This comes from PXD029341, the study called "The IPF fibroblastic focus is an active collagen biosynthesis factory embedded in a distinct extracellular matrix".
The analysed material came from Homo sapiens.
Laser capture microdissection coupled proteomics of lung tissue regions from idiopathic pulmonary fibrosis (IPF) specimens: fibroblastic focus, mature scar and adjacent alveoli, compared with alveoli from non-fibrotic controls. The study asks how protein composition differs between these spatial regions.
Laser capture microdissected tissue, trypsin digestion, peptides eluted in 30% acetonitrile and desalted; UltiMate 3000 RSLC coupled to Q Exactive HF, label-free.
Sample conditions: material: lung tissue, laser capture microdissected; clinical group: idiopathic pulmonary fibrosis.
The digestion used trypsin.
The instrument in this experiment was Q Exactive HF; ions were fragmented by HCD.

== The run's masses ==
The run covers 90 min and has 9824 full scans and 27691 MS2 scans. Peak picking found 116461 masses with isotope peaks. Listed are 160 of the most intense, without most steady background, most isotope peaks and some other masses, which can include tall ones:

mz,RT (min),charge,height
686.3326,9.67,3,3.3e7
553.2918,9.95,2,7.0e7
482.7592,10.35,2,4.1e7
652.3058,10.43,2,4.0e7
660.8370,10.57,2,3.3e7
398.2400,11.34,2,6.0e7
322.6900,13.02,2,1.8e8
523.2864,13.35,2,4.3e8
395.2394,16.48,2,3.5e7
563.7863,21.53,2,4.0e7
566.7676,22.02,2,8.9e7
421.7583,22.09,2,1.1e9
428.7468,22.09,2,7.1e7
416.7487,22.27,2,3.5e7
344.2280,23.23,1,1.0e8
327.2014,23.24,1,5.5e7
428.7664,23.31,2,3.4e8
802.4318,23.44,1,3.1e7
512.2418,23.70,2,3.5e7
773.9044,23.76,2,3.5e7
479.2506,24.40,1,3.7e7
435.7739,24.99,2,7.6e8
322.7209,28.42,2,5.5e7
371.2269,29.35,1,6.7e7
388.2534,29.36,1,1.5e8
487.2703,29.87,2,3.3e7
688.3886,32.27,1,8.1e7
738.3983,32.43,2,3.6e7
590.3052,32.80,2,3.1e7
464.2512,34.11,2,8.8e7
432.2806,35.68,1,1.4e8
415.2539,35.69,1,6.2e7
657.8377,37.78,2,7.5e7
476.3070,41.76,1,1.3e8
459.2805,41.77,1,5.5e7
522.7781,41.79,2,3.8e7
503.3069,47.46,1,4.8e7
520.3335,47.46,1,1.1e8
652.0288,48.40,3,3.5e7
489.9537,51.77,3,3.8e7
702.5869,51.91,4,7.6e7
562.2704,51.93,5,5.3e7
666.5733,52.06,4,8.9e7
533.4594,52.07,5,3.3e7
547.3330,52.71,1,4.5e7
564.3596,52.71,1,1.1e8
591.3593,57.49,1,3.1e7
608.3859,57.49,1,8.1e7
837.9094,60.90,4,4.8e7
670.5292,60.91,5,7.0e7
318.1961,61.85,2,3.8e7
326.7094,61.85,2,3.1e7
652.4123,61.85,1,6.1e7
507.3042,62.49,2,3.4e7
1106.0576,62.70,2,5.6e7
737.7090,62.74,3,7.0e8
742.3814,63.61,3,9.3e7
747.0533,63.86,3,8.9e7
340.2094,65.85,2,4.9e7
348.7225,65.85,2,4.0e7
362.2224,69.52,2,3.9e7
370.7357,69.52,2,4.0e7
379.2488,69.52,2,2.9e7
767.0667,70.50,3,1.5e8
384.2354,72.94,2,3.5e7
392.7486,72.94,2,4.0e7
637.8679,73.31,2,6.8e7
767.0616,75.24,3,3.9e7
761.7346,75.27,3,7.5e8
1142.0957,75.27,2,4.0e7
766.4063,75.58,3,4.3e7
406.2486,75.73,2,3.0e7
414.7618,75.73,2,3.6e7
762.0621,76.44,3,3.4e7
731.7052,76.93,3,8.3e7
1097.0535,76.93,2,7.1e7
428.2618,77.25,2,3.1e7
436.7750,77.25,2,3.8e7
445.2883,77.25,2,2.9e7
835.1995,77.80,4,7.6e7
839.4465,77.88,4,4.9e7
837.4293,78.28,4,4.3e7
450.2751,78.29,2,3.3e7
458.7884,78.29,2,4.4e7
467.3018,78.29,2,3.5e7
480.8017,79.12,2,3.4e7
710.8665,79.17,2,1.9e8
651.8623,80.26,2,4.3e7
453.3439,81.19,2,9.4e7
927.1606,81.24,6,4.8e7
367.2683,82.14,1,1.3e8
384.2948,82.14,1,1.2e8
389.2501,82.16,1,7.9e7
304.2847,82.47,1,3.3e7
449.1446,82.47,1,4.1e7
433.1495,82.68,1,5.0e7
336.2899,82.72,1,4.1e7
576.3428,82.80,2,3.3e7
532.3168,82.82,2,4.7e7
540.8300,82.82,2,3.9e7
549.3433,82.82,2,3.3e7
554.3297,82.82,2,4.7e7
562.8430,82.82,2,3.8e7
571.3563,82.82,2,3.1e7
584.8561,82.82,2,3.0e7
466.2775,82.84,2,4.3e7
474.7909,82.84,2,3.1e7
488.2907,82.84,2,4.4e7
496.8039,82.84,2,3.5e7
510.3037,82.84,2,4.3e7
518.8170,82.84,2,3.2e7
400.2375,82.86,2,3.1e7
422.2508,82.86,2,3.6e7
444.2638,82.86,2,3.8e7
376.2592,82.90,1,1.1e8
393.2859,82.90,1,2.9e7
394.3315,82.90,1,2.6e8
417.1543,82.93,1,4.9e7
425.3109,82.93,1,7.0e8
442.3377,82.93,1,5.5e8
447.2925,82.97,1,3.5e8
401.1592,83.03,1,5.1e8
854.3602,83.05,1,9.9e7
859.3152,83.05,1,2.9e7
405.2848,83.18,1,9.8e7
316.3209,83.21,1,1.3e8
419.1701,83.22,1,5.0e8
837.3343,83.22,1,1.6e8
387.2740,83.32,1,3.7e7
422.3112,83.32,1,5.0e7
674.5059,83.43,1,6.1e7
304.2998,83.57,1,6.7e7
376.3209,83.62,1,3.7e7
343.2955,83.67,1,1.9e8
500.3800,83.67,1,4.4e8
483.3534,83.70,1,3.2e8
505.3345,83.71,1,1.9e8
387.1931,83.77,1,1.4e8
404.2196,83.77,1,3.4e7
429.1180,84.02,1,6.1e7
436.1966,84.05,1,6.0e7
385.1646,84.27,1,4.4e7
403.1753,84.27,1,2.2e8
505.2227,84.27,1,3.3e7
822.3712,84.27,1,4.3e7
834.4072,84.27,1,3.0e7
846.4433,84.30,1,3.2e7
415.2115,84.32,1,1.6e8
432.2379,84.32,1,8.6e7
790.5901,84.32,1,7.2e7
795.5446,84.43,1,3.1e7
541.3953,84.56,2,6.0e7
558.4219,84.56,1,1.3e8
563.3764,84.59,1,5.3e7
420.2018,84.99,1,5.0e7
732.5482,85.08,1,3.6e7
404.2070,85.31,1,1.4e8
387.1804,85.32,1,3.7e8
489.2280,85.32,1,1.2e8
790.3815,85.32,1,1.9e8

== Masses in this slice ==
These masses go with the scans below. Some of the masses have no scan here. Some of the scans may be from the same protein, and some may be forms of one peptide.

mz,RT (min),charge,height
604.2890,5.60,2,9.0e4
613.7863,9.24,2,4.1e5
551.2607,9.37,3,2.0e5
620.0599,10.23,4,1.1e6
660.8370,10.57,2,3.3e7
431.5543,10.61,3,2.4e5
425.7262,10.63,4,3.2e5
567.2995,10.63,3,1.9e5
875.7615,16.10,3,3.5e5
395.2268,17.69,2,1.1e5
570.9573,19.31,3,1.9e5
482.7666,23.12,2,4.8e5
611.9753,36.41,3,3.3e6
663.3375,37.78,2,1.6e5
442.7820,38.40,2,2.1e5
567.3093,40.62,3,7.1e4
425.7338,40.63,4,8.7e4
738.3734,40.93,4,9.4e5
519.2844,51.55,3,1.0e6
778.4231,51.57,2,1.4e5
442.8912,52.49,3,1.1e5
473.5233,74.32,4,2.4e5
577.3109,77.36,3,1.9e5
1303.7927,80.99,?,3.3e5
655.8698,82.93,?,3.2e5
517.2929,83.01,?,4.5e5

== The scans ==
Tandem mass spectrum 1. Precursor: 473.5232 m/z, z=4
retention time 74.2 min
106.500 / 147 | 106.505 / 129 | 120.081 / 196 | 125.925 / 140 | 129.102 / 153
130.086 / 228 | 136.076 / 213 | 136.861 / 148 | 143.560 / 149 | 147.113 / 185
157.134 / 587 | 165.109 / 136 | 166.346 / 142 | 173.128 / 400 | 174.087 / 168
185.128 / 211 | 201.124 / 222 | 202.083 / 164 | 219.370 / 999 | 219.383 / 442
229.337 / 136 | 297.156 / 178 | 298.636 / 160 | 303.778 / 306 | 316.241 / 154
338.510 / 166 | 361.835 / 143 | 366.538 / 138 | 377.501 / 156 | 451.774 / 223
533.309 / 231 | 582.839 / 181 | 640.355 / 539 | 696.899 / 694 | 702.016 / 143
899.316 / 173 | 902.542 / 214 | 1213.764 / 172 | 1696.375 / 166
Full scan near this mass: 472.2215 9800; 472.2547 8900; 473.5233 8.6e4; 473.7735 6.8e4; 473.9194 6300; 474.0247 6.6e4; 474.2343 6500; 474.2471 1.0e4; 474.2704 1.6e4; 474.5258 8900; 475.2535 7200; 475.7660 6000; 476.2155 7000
Matched peaks: 696.90 [y11++], 157.13 [a2], 640.36 [y10++], 533.31 [y8++], 130.09 [y1-NH3], 451.77 [y7++], 902.54 [y7], 136.08 [immonium Y], 185.13 [b2], 147.11 [y1], 582.84 [y9++], 129.10 [y1-H2O]
First choice: ALNSIIDVYHK[+14.0157]YSLIK - 0.35; alternatively another sequence or form - 0.65
Protein: Protein S100-A8 (S100A8, P05109), if the peptide is right

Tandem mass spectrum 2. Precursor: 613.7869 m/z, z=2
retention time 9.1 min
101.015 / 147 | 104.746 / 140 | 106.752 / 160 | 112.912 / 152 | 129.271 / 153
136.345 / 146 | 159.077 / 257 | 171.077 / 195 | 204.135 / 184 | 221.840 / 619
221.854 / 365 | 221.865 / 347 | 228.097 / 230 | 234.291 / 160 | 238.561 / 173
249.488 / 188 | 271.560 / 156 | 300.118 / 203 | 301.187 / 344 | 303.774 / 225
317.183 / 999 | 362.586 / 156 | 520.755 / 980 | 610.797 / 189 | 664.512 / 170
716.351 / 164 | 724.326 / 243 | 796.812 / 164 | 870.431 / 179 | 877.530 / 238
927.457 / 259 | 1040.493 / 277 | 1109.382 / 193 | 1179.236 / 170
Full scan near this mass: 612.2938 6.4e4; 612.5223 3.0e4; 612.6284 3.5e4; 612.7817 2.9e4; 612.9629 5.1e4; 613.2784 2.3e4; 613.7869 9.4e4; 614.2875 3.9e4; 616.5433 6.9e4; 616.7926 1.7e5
Matched peaks: 317.18 [y3], 520.76 [y12++], 1040.49 [y12], 927.46 [y11], 159.08 [a2], 228.10 [internal P[+15.9949]GG], 300.12 [b3], 204.14 [y2], 870.43 [y10], 716.35 [y8]
First choice: GEP[+15.9949]GGPGADGVP[+15.9949]GK - 0.40; alternatively another sequence or form - 0.60
Protein: Collagen alpha-1(III) chain (COL3A1, P02461), if the peptide is right

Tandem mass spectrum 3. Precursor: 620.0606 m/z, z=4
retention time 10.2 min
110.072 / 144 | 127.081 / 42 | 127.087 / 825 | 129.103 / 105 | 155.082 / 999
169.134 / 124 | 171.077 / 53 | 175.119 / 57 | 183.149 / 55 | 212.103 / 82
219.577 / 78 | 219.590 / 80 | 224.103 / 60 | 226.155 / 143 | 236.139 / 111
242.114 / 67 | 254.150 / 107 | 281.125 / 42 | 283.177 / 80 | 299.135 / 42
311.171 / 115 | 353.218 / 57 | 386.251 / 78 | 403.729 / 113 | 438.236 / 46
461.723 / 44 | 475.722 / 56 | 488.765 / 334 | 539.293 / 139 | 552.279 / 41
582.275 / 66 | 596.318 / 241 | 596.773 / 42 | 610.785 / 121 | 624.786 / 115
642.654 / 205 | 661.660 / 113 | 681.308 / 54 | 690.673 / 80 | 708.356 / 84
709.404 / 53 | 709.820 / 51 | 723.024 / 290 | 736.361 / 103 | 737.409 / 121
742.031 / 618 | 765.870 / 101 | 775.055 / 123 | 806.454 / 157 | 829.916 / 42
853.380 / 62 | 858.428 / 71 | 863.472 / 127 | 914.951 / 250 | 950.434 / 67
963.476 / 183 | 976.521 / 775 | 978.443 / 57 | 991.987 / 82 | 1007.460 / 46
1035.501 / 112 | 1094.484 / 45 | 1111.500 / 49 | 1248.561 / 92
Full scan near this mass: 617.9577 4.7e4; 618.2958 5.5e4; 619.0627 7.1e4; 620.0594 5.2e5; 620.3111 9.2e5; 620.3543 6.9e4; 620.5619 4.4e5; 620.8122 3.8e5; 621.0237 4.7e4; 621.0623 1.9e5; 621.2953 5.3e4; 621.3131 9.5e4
Matched peaks: 155.08 [b2], 127.09 [a2], 976.52 [y10], 742.03 [y24+++], 488.77 [y10++], 723.02 [y23+++], 914.95 [y19++], 596.32 [y6], 642.65 [y20+++], 963.48 [y20++], 806.45 [y8], 110.07 [immonium H], 226.16 [a3], 539.29 [y5], 863.47 [y9], 775.06 [y25+++], 311.17 [b4], 403.73 [y8++], 661.66 [y21+++], 1035.50 [y22++], 236.14 [b3-H2O], 254.15 [b3], 765.87 [y16++], 708.36 [y15++], 991.99 [y21++], 283.18 [a4], 690.67 [y22+++], 858.43 [y18++], 242.11 [internal GPS], 224.10 [internal GPS-H2O], 175.12 [y1], 171.08 [internal P[+15.9949]G], 709.40 [y7], 438.24 [internal PVGPS], 829.92 [y17++], 299.14 [internal GPSG], 552.28 [b7]
First choice: GPVGPSGPP[+15.9949]GKDGTSGHP[+15.9949]GPIGPP[+15.9949]GPR - 0.65; alternatively another sequence or form - 0.35
Protein: Collagen alpha-1(III) chain (COL3A1, P02461), if the peptide is right

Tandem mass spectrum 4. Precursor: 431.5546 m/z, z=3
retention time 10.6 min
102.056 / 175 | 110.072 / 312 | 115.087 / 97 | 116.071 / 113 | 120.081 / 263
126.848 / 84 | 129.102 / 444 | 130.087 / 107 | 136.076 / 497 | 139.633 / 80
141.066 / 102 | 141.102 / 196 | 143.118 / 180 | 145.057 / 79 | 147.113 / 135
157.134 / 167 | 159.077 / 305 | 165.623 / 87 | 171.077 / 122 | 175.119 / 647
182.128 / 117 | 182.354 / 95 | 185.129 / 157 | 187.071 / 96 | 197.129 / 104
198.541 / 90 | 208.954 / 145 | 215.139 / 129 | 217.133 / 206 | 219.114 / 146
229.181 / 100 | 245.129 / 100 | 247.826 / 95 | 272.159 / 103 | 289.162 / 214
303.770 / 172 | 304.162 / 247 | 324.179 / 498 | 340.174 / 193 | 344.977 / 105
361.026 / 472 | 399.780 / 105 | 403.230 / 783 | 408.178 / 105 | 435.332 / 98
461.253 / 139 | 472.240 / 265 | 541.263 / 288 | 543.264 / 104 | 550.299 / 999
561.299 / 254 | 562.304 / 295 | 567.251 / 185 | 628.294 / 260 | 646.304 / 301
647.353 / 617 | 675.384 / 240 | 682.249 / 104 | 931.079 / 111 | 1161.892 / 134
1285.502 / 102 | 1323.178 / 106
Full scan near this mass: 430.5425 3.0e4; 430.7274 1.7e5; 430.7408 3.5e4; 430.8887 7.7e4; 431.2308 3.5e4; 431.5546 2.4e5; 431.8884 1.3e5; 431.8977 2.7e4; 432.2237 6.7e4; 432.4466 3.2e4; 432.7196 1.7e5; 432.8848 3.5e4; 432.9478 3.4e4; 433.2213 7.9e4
Matched peaks: 550.30 [y4], 403.23 [y3], 175.12 [y1], 647.35 [y5], 324.18 [y5++], 646.30 [b6], 541.26 [b5-H2O], 472.24 [b4], 120.08 [immonium F], 628.29 [b6-H2O], 304.16 [y2], 217.13 [internal PF-CO], 102.06 [immonium E], 272.16 [b2], 245.13 [internal PF]
First choice: K[+14.0157]EAESSPFVER - 0.55; alternatively KE[+14.0157]AESSPFVER - 0.30; alternatively another sequence or form - 0.15
The doubt is over which residue is modified.
Protein: Endoplasmin (HSP90B1, P14625)

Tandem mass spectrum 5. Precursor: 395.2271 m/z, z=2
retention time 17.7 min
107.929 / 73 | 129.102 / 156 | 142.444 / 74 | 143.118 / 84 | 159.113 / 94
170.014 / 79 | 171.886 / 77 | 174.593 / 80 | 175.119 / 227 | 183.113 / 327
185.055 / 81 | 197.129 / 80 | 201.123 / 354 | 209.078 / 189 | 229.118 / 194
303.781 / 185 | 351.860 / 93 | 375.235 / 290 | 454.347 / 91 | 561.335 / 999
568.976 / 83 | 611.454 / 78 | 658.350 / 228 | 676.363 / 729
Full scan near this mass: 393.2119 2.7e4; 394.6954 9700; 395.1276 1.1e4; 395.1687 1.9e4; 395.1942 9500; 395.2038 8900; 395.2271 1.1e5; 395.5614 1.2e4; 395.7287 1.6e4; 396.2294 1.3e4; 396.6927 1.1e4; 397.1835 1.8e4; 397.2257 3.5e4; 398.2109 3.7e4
Matched peaks: 561.34 [y5], 676.36 [y6], 201.12 [a2], 375.24 [y3], 658.35 [y6-H2O], 175.12 [y1], 229.12 [b2]
First choice: LDSVSLR - 0.95
Protein: Collectin-12 (COLEC12, Q5KU26)

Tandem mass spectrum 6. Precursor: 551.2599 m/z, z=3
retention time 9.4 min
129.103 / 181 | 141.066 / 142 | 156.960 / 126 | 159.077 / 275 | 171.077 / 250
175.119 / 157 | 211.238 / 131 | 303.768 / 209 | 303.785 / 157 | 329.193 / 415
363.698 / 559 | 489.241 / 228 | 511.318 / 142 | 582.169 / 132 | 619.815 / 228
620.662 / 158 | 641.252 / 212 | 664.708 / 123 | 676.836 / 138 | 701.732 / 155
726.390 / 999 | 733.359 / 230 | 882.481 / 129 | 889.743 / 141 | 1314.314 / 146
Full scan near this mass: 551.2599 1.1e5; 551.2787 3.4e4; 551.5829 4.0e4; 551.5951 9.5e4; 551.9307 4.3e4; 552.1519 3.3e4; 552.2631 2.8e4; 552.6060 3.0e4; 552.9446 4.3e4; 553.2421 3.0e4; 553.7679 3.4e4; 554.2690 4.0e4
Matched peaks: 726.39 [y7], 363.70 [y7++], 329.19 [y3], 159.08 [a2], 171.08 [internal P[+15.9949]G], 733.36 [y16++], 489.24 [y16+++], 619.82 [y13++], 175.12 [y1], 676.84 [y15++], 882.48 [y9]
First choice: GEP[+15.9949]GGP[+15.9949]GADGVPGKDGPR - 0.40; alternatively another sequence or form - 0.60
Protein: Collagen alpha-1(III) chain (COL3A1, P02461), if the peptide is right

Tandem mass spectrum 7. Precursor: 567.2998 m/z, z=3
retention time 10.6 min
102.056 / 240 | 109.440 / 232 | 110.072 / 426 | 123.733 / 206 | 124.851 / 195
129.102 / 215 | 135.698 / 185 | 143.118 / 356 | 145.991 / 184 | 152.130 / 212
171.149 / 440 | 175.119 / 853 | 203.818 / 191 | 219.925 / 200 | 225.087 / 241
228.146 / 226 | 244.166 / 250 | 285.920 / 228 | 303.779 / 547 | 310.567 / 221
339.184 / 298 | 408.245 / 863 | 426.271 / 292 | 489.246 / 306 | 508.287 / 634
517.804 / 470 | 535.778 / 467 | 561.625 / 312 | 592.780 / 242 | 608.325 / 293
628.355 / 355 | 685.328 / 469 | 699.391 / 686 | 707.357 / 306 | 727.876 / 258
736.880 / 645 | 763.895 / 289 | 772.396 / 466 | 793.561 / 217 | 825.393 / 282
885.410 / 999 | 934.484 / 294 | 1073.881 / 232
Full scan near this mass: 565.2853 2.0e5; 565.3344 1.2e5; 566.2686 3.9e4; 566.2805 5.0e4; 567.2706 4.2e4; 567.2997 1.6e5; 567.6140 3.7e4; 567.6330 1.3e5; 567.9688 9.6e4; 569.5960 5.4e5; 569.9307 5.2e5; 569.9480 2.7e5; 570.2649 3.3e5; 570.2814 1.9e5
Matched peaks: 885.41 [b8], 408.25 [y8++], 175.12 [y1], 736.88 [y14++], 508.29 [y10++], 685.33 [b6], 772.40 [y15++], 561.63 [prec-NH3+++], 608.33 [y12++], 727.88 [b14++], 102.06 [immonium E], 228.15 [b2]
First choice: RAQEAEEAGAALRTAR - 0.90
Protein: Arf-GAP with coiled-coil, ANK repeat and PH domain-containing protein 1 (ACAP1, Q15027)

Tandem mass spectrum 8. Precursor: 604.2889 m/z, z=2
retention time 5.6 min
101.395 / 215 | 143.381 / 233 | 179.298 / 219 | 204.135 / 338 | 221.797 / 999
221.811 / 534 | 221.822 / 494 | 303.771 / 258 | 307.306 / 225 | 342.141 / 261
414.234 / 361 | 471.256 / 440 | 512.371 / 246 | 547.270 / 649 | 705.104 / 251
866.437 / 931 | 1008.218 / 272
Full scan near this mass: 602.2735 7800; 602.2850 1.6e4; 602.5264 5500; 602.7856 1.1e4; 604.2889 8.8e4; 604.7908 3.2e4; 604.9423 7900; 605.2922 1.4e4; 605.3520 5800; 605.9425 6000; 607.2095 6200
Matched peaks: 866.44 [y9], 547.27 [y12++], 471.26 [y5], 414.23 [y4], 204.14 [y2], 342.14 [b5]
First choice: GGP[+15.9949]GGP[+15.9949]GPQGPP[+15.9949]GK - 0.35; alternatively another sequence or form - 0.65
Protein: Collagen alpha-1(III) chain (COL3A1, P02461), if the peptide is right

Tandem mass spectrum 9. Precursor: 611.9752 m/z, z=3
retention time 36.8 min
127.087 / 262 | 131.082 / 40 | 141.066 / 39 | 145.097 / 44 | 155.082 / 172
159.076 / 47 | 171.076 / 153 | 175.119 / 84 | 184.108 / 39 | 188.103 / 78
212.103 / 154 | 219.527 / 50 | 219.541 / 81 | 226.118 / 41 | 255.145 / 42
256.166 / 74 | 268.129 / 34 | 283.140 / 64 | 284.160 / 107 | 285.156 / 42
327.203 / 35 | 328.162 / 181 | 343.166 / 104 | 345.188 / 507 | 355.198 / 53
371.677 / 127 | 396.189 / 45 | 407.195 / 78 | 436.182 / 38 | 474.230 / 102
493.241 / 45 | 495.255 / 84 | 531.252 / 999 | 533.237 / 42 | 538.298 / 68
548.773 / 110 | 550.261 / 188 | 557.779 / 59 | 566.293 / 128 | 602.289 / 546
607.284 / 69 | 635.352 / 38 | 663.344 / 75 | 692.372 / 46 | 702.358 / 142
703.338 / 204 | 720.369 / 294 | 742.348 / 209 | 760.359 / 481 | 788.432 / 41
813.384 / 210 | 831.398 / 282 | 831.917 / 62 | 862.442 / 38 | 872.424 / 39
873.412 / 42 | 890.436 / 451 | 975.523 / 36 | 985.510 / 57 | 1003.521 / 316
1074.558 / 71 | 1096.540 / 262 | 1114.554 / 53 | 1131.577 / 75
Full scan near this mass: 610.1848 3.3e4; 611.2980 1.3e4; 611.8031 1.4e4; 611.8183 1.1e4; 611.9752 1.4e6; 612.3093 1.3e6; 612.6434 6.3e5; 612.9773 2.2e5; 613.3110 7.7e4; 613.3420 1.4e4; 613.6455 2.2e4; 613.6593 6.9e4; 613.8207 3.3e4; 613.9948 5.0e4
Matched peaks: 531.25 [y5], 602.29 [y6], 345.19 [y3], 760.36 [y8], 890.44 [b10], 1003.52 [b11], 720.37 [b8], 831.40 [y9], 127.09 [a2], 1096.54 [y12-H2O], 813.38 [y9-H2O], 742.35 [y8-H2O], 703.34 [y7], 550.26 [b6], 328.16 [y3-NH3], 155.08 [b2], 171.08 [internal P[+15.9949]G], 702.36 [b8-H2O], 566.29 [internal P[+15.9949]GPQGL], 371.68 [y8-H2O++], 548.77 [y12-H2O++], 284.16 [internal GLP[+15.9949]], 343.17 [y7-H2O++], 474.23 [y4], 175.12 [y1], 407.20 [y9-H2O++], 1131.58 [b13], 1074.56 [b12], 607.28 [b7], 283.14 [internal GPQ], 557.78 [y12++], 985.51 [b11-H2O], 355.20 [internal P[+15.9949]GLA], 1114.55 [y12], 159.08 [internal GT], 692.37 [a8], 493.24 [internal PP[+15.9949]GPQ], 396.19 [internal P[+15.9949]GPQ], 533.24 [b6-NH3], 873.41 [b10-NH3], 226.12 [internal PQ], 131.08 [internal GT-CO], 141.07 [internal GT-H2O], 872.42 [b10-H2O], 862.44 [a10], 975.52 [a11], 268.13 [b3]
First choice: GPP[+15.9949]GPQGLP[+15.9949]GLAGTAGEP[+15.9949]GR - 0.65; alternatively another sequence or form - 0.35
Protein: Collagen alpha-1(III) chain (COL3A1, P02461), if the peptide is right

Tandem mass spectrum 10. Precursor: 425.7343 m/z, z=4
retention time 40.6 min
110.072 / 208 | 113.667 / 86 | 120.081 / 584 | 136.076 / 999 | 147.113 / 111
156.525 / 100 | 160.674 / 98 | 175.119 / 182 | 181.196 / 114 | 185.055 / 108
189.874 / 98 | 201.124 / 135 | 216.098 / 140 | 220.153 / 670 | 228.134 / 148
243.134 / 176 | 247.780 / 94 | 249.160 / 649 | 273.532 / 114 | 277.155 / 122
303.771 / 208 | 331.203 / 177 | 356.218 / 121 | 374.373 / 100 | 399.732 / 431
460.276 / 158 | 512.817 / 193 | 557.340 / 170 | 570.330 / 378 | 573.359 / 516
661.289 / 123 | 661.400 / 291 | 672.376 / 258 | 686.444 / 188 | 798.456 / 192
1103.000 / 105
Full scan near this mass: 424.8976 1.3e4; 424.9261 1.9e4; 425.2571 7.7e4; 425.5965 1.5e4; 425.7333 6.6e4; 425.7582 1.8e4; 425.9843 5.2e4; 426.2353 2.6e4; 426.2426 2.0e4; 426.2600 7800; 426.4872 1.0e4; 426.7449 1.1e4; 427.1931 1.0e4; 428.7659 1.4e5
Matched peaks: 120.08 [immonium F], 399.73 [y7++], 570.33 [y10++], 661.40 [y6], 672.38 [y12++], 110.07 [immonium H], 512.82 [y9++], 798.46 [y7], 175.12 [y1], 331.20 [y6++], 557.34 [y5-NH3], 228.13 [b2]
First choice: INEGFDLLHSGK[+14.0157]SIR - 0.85; alternatively another sequence or form - 0.15
Protein: All-trans-retinol dehydrogenase [NAD(+)] ADH1B (ADH1B, P00325) (or a close relative)

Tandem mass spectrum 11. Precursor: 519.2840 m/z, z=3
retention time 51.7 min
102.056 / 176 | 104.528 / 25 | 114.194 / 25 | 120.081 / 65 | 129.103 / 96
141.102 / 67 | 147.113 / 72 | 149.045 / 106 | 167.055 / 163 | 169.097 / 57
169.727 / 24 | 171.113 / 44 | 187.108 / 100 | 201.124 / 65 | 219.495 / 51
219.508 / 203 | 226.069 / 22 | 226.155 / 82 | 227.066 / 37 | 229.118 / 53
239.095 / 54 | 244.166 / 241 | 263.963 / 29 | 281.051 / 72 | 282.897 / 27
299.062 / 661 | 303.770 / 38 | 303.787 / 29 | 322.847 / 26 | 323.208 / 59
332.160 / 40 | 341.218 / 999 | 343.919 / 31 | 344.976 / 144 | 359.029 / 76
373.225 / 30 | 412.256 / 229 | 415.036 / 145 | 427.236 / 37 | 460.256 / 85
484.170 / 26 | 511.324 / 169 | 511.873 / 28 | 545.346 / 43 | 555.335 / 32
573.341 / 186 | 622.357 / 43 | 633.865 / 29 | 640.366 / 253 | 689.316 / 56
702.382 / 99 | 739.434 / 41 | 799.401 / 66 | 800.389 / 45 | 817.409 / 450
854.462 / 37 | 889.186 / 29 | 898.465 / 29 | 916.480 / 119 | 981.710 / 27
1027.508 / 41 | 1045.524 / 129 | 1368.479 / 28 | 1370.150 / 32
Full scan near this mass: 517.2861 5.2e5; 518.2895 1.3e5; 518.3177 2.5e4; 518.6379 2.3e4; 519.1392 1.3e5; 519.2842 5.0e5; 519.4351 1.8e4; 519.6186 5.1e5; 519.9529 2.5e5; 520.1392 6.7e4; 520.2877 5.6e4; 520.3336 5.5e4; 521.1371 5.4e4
Matched peaks: 341.22 [y3], 817.41 [b7], 640.37 [y6], 244.17 [y2], 412.26 [y4], 573.34 [b5], 102.06 [immonium E], 511.32 [y5], 1045.52 [b9], 916.48 [b8], 702.38 [b6], 129.10 [y1-H2O], 460.26 [b4], 226.16 [b2], 147.11 [y1], 141.10 [internal AP-CO], 799.40 [b7-H2O], 201.12 [internal SI], 120.08 [immonium F], 323.21 [y3-H2O], 169.10 [internal AP], 689.32 [internal PFSIED], 229.12 [internal VE], 800.39 [b7-NH3], 171.11 [y3++], 545.35 [a5], 622.36 [y6-H2O], 1027.51 [b9-H2O], 739.43 [y7], 332.16 [internal PFS], 854.46 [y8], 555.34 [b5-H2O], 373.23 [b3], 898.47 [b8-H2O]
First choice: KPFSIEDVEVAPPK - 0.99
Protein: All-trans-retinol dehydrogenase [NAD(+)] ADH1B (ADH1B, P00325)

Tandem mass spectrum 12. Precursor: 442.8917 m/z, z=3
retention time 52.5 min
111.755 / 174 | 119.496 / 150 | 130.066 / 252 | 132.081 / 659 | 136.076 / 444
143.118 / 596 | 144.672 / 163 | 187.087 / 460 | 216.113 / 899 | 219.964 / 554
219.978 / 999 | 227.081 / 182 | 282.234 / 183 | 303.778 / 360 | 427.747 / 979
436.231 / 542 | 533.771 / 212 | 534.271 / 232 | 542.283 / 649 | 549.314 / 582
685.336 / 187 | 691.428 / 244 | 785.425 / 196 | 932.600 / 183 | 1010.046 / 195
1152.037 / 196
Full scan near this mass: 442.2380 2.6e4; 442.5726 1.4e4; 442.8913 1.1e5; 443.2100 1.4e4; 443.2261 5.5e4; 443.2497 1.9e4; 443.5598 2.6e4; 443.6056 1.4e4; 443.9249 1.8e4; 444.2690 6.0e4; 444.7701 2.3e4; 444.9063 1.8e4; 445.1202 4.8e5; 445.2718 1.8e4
Matched peaks: 427.75 [y7++], 216.11 [a2], 542.28 [y9++], 549.31 [y5], 436.23 [y4], 136.08 [immonium Y], 691.43 [y6], 534.27 [y9-NH3++ 13C], 533.77 [y9-NH3++]
First choice: GWNDYK[+14.0157]LGFGR - 0.90
Protein: Microfibril-associated glycoprotein 4 (MFAP4, P55083)

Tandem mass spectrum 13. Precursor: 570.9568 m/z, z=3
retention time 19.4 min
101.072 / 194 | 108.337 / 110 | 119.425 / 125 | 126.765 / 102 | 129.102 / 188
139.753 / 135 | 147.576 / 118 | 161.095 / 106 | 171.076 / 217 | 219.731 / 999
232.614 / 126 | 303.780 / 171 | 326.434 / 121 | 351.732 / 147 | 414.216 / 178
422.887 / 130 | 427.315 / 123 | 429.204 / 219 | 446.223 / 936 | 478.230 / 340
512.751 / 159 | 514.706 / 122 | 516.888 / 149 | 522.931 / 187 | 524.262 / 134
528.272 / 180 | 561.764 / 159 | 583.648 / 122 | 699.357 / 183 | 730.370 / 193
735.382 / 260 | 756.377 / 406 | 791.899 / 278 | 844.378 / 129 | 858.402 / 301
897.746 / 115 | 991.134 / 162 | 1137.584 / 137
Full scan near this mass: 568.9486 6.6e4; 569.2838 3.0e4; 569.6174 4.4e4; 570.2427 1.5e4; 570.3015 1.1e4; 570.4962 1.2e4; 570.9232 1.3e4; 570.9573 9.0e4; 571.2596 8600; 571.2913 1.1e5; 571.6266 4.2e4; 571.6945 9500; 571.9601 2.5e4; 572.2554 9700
Matched peaks: 446.22 [y4], 756.38 [b8], 791.90 [y16++], 735.38 [y15++], 101.07 [a2], 730.37 [y7], 129.10 [y1-H2O], 528.27 [y16+++], 414.22 [b9++]
First choice: GAP[+15.9949]GFRGPAGPNGIP[+15.9949]GEK - 0.40; alternatively another sequence or form - 0.60
Protein: Collagen alpha-1(III) chain (COL3A1, P02461), if the peptide is right

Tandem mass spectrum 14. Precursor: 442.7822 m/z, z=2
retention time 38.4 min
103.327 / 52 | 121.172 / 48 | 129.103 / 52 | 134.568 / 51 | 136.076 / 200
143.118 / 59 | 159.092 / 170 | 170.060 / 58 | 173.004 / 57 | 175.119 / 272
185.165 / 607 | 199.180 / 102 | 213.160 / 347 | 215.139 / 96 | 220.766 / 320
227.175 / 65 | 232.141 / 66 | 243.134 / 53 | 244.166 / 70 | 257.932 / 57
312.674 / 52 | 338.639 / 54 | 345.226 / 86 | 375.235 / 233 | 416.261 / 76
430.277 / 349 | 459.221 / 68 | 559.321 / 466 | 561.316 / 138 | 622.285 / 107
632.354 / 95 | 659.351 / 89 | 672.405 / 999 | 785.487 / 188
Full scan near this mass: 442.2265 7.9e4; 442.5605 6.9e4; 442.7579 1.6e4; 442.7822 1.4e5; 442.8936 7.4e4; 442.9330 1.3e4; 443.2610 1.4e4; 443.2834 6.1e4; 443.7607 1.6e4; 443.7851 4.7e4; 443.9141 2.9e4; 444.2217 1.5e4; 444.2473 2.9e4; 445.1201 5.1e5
Matched peaks: 672.41 [y6], 185.17 [a2], 559.32 [y5], 430.28 [y4], 213.16 [b2], 175.12 [y1], 785.49 [y7], 199.18 [internal LL-CO], 215.14 [internal LE-CO], 227.18 [internal LL], 243.13 [internal LE]
First choice: VLLEAAIR - 0.99
Protein: Cytoplasmic aconitate hydratase (ACO1, P21399)
Apparently also in the isolation window: KADGSYAAWLSR (3+, m/z 442.23): 375.24 [y3], 459.22 [b5], 561.32 [y4], 622.29 [b6], 632.35 [y5]

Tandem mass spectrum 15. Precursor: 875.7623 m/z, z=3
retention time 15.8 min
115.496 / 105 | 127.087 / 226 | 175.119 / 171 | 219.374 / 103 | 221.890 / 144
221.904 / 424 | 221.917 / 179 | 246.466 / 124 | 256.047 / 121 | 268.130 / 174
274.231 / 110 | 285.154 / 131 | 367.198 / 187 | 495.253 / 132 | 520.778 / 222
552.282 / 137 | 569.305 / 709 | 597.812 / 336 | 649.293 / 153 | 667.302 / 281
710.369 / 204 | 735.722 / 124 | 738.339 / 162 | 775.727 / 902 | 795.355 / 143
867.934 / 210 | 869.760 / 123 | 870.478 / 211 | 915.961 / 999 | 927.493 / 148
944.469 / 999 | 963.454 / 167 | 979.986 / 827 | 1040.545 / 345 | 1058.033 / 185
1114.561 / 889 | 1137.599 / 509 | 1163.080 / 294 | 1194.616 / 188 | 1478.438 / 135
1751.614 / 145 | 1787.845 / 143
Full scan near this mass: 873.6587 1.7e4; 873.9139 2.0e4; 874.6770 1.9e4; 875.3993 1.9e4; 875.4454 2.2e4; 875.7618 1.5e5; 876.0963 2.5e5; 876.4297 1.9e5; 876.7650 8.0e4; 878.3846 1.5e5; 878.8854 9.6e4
Matched peaks: 915.96 [y20++], 944.47 [y21++], 1114.56 [y25++], 979.99 [y22++], 569.31 [y11++], 1137.60 [y11], 1040.55 [y10], 597.81 [y12++], 1163.08 [y26++], 667.30 [b8], 520.78 [y10++], 870.48 [y8], 710.37 [y15++], 1194.62 [y12], 367.20 [internal PP[+15.9949]GV], 1058.03 [y24++], 268.13 [internal GPP[+15.9949]], 175.12 [y1], 738.34 [b9], 649.29 [b8-H2O], 927.49 [y9], 795.36 [b10], 495.25 [internal PP[+15.9949]GVAG], 285.15 [internal QGV], 869.76 [prec-H2O+++]
First choice: GEGGPP[+15.9949]GVAGPP[+15.9949]GGSGPAGPP[+15.9949]GPQGVKGER - 0.35; alternatively another sequence or form - 0.65
Protein: Collagen alpha-1(III) chain (COL3A1, P02461), if the peptide is right

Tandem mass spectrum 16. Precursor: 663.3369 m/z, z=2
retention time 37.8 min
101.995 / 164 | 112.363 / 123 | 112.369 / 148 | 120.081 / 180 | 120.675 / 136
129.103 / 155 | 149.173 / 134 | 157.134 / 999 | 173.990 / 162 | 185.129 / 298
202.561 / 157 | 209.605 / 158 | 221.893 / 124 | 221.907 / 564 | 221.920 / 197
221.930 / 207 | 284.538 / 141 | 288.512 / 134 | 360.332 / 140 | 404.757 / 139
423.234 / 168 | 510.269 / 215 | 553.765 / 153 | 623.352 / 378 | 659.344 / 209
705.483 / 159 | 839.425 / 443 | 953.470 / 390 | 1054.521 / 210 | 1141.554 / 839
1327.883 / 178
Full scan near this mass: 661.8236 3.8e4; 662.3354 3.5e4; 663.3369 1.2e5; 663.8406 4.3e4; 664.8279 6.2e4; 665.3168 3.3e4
Matched peaks: 157.13 [a2], 1141.55 [y10], 839.43 [y7], 953.47 [y8], 623.35 [y5], 185.13 [b2], 510.27 [y4], 1054.52 [y9], 120.08 [immonium F], 423.23 [y3]
First choice: AISTNSELSTFR - 0.99
Protein: Collectin-12 (COLEC12, Q5KU26)

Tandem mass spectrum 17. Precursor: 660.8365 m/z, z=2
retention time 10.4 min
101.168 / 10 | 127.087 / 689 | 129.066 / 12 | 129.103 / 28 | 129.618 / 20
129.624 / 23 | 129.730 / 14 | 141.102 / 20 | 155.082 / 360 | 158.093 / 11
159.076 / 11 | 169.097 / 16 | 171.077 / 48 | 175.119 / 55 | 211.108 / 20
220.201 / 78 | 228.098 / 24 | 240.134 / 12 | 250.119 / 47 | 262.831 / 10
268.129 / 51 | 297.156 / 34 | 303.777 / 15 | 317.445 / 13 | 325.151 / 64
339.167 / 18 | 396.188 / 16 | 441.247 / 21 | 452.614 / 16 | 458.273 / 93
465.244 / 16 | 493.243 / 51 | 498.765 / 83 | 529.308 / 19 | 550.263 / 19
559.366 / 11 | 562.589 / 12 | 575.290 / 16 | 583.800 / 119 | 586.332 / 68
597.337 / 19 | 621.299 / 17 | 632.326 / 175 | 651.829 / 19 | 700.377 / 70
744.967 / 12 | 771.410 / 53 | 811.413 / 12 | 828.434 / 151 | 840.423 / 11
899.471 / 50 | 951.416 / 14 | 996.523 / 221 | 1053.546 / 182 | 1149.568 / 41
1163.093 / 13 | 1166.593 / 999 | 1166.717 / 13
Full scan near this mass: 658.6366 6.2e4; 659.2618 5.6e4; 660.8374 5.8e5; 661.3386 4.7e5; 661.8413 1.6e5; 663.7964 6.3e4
Matched peaks: 1166.59 [y13], 127.09 [a2], 155.08 [b2], 996.52 [y11], 1053.55 [y12], 632.33 [y14++], 828.43 [y9], 583.80 [y13++], 458.27 [y4], 498.77 [y11++], 700.38 [y7], 586.33 [y6], 325.15 [b4], 175.12 [y1], 771.41 [y8], 493.24 [b6], 268.13 [b3], 899.47 [y10], 171.08 [internal P[+15.9949]G], 250.12 [b3-H2O], 1149.57 [y13-NH3], 297.16 [a4], 441.25 [y4-NH3], 211.11 [internal PP[+15.9949]], 141.10 [internal PA-CO], 529.31 [y5], 550.26 [b7], 651.83 [prec-H2O++], 339.17 [internal P[+15.9949]GPA], 621.30 [b8], 169.10 [internal PA], 575.29 [y13-NH3++], 465.24 [a6], 396.19 [internal P[+15.9949]GPAG], 811.41 [y9-NH3], 240.13 [a3], 129.07 [internal AG], 158.09 [y1-NH3]
First choice: GPP[+15.9949]GPAGANGAP[+15.9949]GLR - 0.75; alternatively another sequence or form - 0.25
Protein: Collagen alpha-1(III) chain (COL3A1, P02461), if the peptide is right

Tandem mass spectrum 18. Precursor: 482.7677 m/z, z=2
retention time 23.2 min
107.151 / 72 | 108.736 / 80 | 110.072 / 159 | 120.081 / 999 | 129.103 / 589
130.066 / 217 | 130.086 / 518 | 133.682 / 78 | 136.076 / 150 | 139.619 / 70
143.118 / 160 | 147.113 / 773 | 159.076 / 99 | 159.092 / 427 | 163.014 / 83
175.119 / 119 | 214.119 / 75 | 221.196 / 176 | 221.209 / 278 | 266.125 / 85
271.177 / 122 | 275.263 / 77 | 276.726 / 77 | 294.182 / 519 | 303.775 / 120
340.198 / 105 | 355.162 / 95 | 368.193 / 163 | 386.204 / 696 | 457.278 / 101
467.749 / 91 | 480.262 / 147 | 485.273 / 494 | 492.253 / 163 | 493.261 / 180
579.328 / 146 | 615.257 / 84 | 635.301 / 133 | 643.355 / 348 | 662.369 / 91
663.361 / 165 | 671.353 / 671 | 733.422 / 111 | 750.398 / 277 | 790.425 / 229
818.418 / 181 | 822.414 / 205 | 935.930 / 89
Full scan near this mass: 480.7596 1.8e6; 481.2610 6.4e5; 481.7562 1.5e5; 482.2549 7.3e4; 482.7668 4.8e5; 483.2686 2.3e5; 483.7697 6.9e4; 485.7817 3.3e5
Matched peaks: 120.08 [immonium F], 147.11 [y1], 386.20 [b4], 671.35 [b6], 129.10 [y1-H2O], 294.18 [y2], 130.09 [y1-NH3], 485.27 [b5], 159.09 [immonium W], 643.36 [a6], 790.43 [a7], 822.41 [y7], 818.42 [b7], 368.19 [b4-H2O], 480.26 [y3], 579.33 [y4], 271.18 [b3], 457.28 [a5]
First choice: K[+14.0157]GADVWFK - 0.90
Protein: Protein S100-A8 (S100A8, P05109)

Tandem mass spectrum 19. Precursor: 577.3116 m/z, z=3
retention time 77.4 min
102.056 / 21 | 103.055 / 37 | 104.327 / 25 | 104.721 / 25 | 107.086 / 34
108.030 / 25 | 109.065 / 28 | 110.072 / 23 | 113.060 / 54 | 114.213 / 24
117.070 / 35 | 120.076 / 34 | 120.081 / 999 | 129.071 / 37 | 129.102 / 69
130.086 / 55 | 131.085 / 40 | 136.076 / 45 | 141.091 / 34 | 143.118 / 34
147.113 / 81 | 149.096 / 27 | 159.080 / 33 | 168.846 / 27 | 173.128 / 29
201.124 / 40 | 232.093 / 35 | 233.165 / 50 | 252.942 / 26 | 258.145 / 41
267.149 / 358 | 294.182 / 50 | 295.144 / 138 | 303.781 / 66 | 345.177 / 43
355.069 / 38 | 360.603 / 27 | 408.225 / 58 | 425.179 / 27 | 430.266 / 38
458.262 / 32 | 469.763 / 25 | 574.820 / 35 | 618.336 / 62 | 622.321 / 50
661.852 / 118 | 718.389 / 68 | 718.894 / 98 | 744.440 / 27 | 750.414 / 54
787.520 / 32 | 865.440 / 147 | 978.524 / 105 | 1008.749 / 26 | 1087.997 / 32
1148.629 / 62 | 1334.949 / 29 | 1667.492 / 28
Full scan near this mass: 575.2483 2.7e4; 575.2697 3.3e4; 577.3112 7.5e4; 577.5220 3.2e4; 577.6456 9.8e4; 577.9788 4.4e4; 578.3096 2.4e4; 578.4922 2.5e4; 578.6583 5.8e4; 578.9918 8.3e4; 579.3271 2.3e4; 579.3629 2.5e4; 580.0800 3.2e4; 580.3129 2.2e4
Matched peaks: 120.08 [immonium F], 267.15 [a2], 865.44 [y7], 295.14 [b2], 661.85 [b12++], 978.52 [y8], 718.89 [y13++ 13C], 147.11 [y1], 129.10 [y1-H2O], 718.39 [y13++], 618.34 [y11++], 1148.63 [y10], 408.23 [b3], 130.09 [y1-NH3], 750.41 [y6], 294.18 [y2], 622.32 [y5], 345.18 [internal LSSG], 258.15 [internal SGL], 201.12 [internal LS], 574.82 [y10++], 232.09 [internal SSG], 173.13 [internal LS-CO]
First choice: FFLSSGLIDKVDNFK - 0.99
Protein: Transmembrane protein 43 (TMEM43, Q9BTV4)

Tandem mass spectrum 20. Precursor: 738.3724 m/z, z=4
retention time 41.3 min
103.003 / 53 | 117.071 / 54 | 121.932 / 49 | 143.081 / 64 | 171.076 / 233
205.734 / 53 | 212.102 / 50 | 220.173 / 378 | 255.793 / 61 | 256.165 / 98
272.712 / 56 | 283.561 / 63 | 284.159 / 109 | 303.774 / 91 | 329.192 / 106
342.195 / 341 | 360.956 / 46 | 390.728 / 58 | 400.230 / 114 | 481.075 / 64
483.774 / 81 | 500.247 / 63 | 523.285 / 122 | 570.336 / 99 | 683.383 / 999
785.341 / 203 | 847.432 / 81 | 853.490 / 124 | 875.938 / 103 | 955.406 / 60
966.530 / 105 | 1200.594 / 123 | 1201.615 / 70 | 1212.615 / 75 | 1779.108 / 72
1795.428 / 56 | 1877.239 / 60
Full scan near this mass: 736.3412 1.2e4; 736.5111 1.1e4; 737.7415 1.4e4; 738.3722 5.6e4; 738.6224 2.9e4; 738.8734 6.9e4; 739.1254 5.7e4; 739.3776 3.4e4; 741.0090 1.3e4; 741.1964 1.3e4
Matched peaks: 683.38 [y7], 342.20 [y7++], 171.08 [internal P[+15.9949]G], 853.49 [y9], 1200.59 [b14], 523.29 [b6], 400.23 [y4], 284.16 [internal P[+15.9949]GL], 329.19 [y3], 966.53 [y10], 875.94 [y19++], 570.34 [y6], 847.43 [b10], 483.77 [y10++], 143.08 [internal P[+15.9949]G-CO]
First choice: GPTGPIGPP[+15.9949]GPAGQP[+15.9949]GDKGEGGAP[+15.9949]GLP[+15.9949]GIAGPR - 0.30; alternatively GP[+15.9949]TGPIGPPGPAGQP[+15.9949]GDKGEGGAP[+15.9949]GLP[+15.9949]GIAGPR - 0.05; alternatively another sequence or form - 0.65
The doubt is over which residue is modified.
Protein: Collagen alpha-1(III) chain (COL3A1, P02461), if the peptide is right

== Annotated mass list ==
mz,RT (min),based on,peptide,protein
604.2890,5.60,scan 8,GGP[+15.9949]GGP[+15.9949]GPQGPP[+15.9949]GK (only a guess),"COL3A1, if the peptide is right"
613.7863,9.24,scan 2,GEP[+15.9949]GGPGADGVP[+15.9949]GK (only a guess),"COL3A1, if the peptide is right"
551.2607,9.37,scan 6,GEP[+15.9949]GGP[+15.9949]GADGVPGKDGPR (only a guess),"COL3A1, if the peptide is right"
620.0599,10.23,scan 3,GPVGPSGPP[+15.9949]GKDGTSGHP[+15.9949]GPIGPP[+15.9949]GPR (uncertain),"COL3A1, if the peptide is right"
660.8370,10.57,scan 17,GPP[+15.9949]GPAGANGAP[+15.9949]GLR (uncertain),"COL3A1, if the peptide is right"
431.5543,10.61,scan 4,K[+14.0157]EAESSPFVER (site uncertain),HSP90B1
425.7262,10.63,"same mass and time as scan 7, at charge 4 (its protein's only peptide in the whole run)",RAQEAEEAGAALRTAR,ACAP1 (rests on one peptide)
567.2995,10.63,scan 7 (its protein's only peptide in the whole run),RAQEAEEAGAALRTAR,ACAP1 (rests on one peptide)
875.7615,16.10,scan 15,GEGGPP[+15.9949]GVAGPP[+15.9949]GGSGPAGPP[+15.9949]GPQGVKGER (only a guess),"COL3A1, if the peptide is right"
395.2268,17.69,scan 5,LDSVSLR,COLEC12
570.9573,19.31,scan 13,GAP[+15.9949]GFRGPAGPNGIP[+15.9949]GEK (only a guess),"COL3A1, if the peptide is right"
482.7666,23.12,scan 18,K[+14.0157]GADVWFK,S100A8
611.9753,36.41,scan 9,GPP[+15.9949]GPQGLP[+15.9949]GLAGTAGEP[+15.9949]GR (uncertain),"COL3A1, if the peptide is right"
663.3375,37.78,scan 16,AISTNSELSTFR,COLEC12
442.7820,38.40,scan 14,VLLEAAIR,ACO1
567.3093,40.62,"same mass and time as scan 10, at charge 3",INEGFDLLHSGK[+14.0157]SIR,ADH1B (or a close relative)
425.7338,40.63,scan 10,INEGFDLLHSGK[+14.0157]SIR,ADH1B (or a close relative)
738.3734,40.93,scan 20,GPTGPIGPP[+15.9949]GPAGQP[+15.9949]GDKGEGGAP[+15.9949]GLP[+15.9949]GIAGPR (only a guess),"COL3A1, if the peptide is right"
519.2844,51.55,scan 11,KPFSIEDVEVAPPK,ADH1B
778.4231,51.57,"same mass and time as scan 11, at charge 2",KPFSIEDVEVAPPK,ADH1B
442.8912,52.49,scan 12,GWNDYK[+14.0157]LGFGR,MFAP4
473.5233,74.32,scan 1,ALNSIIDVYHK[+14.0157]YSLIK (only a guess),"S100A8, if the peptide is right"
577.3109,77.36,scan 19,FFLSSGLIDKVDNFK,TMEM43
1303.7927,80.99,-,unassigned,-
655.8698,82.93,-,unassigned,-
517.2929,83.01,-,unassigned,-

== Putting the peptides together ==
- Scans 5 and 16: 2 peptides of Collectin-12 (COLEC12, Q5KU26). These scans cover residues 101-112 and 394-400 of its 742 residues.
- Scans 10 and 11: 2 peptides of All-trans-retinol dehydrogenase [NAD(+)] ADH1B (ADH1B, P00325). These scans cover residues 20-33 and 356-370 of its 375 residues. 1 of the peptides could also come from a close relative.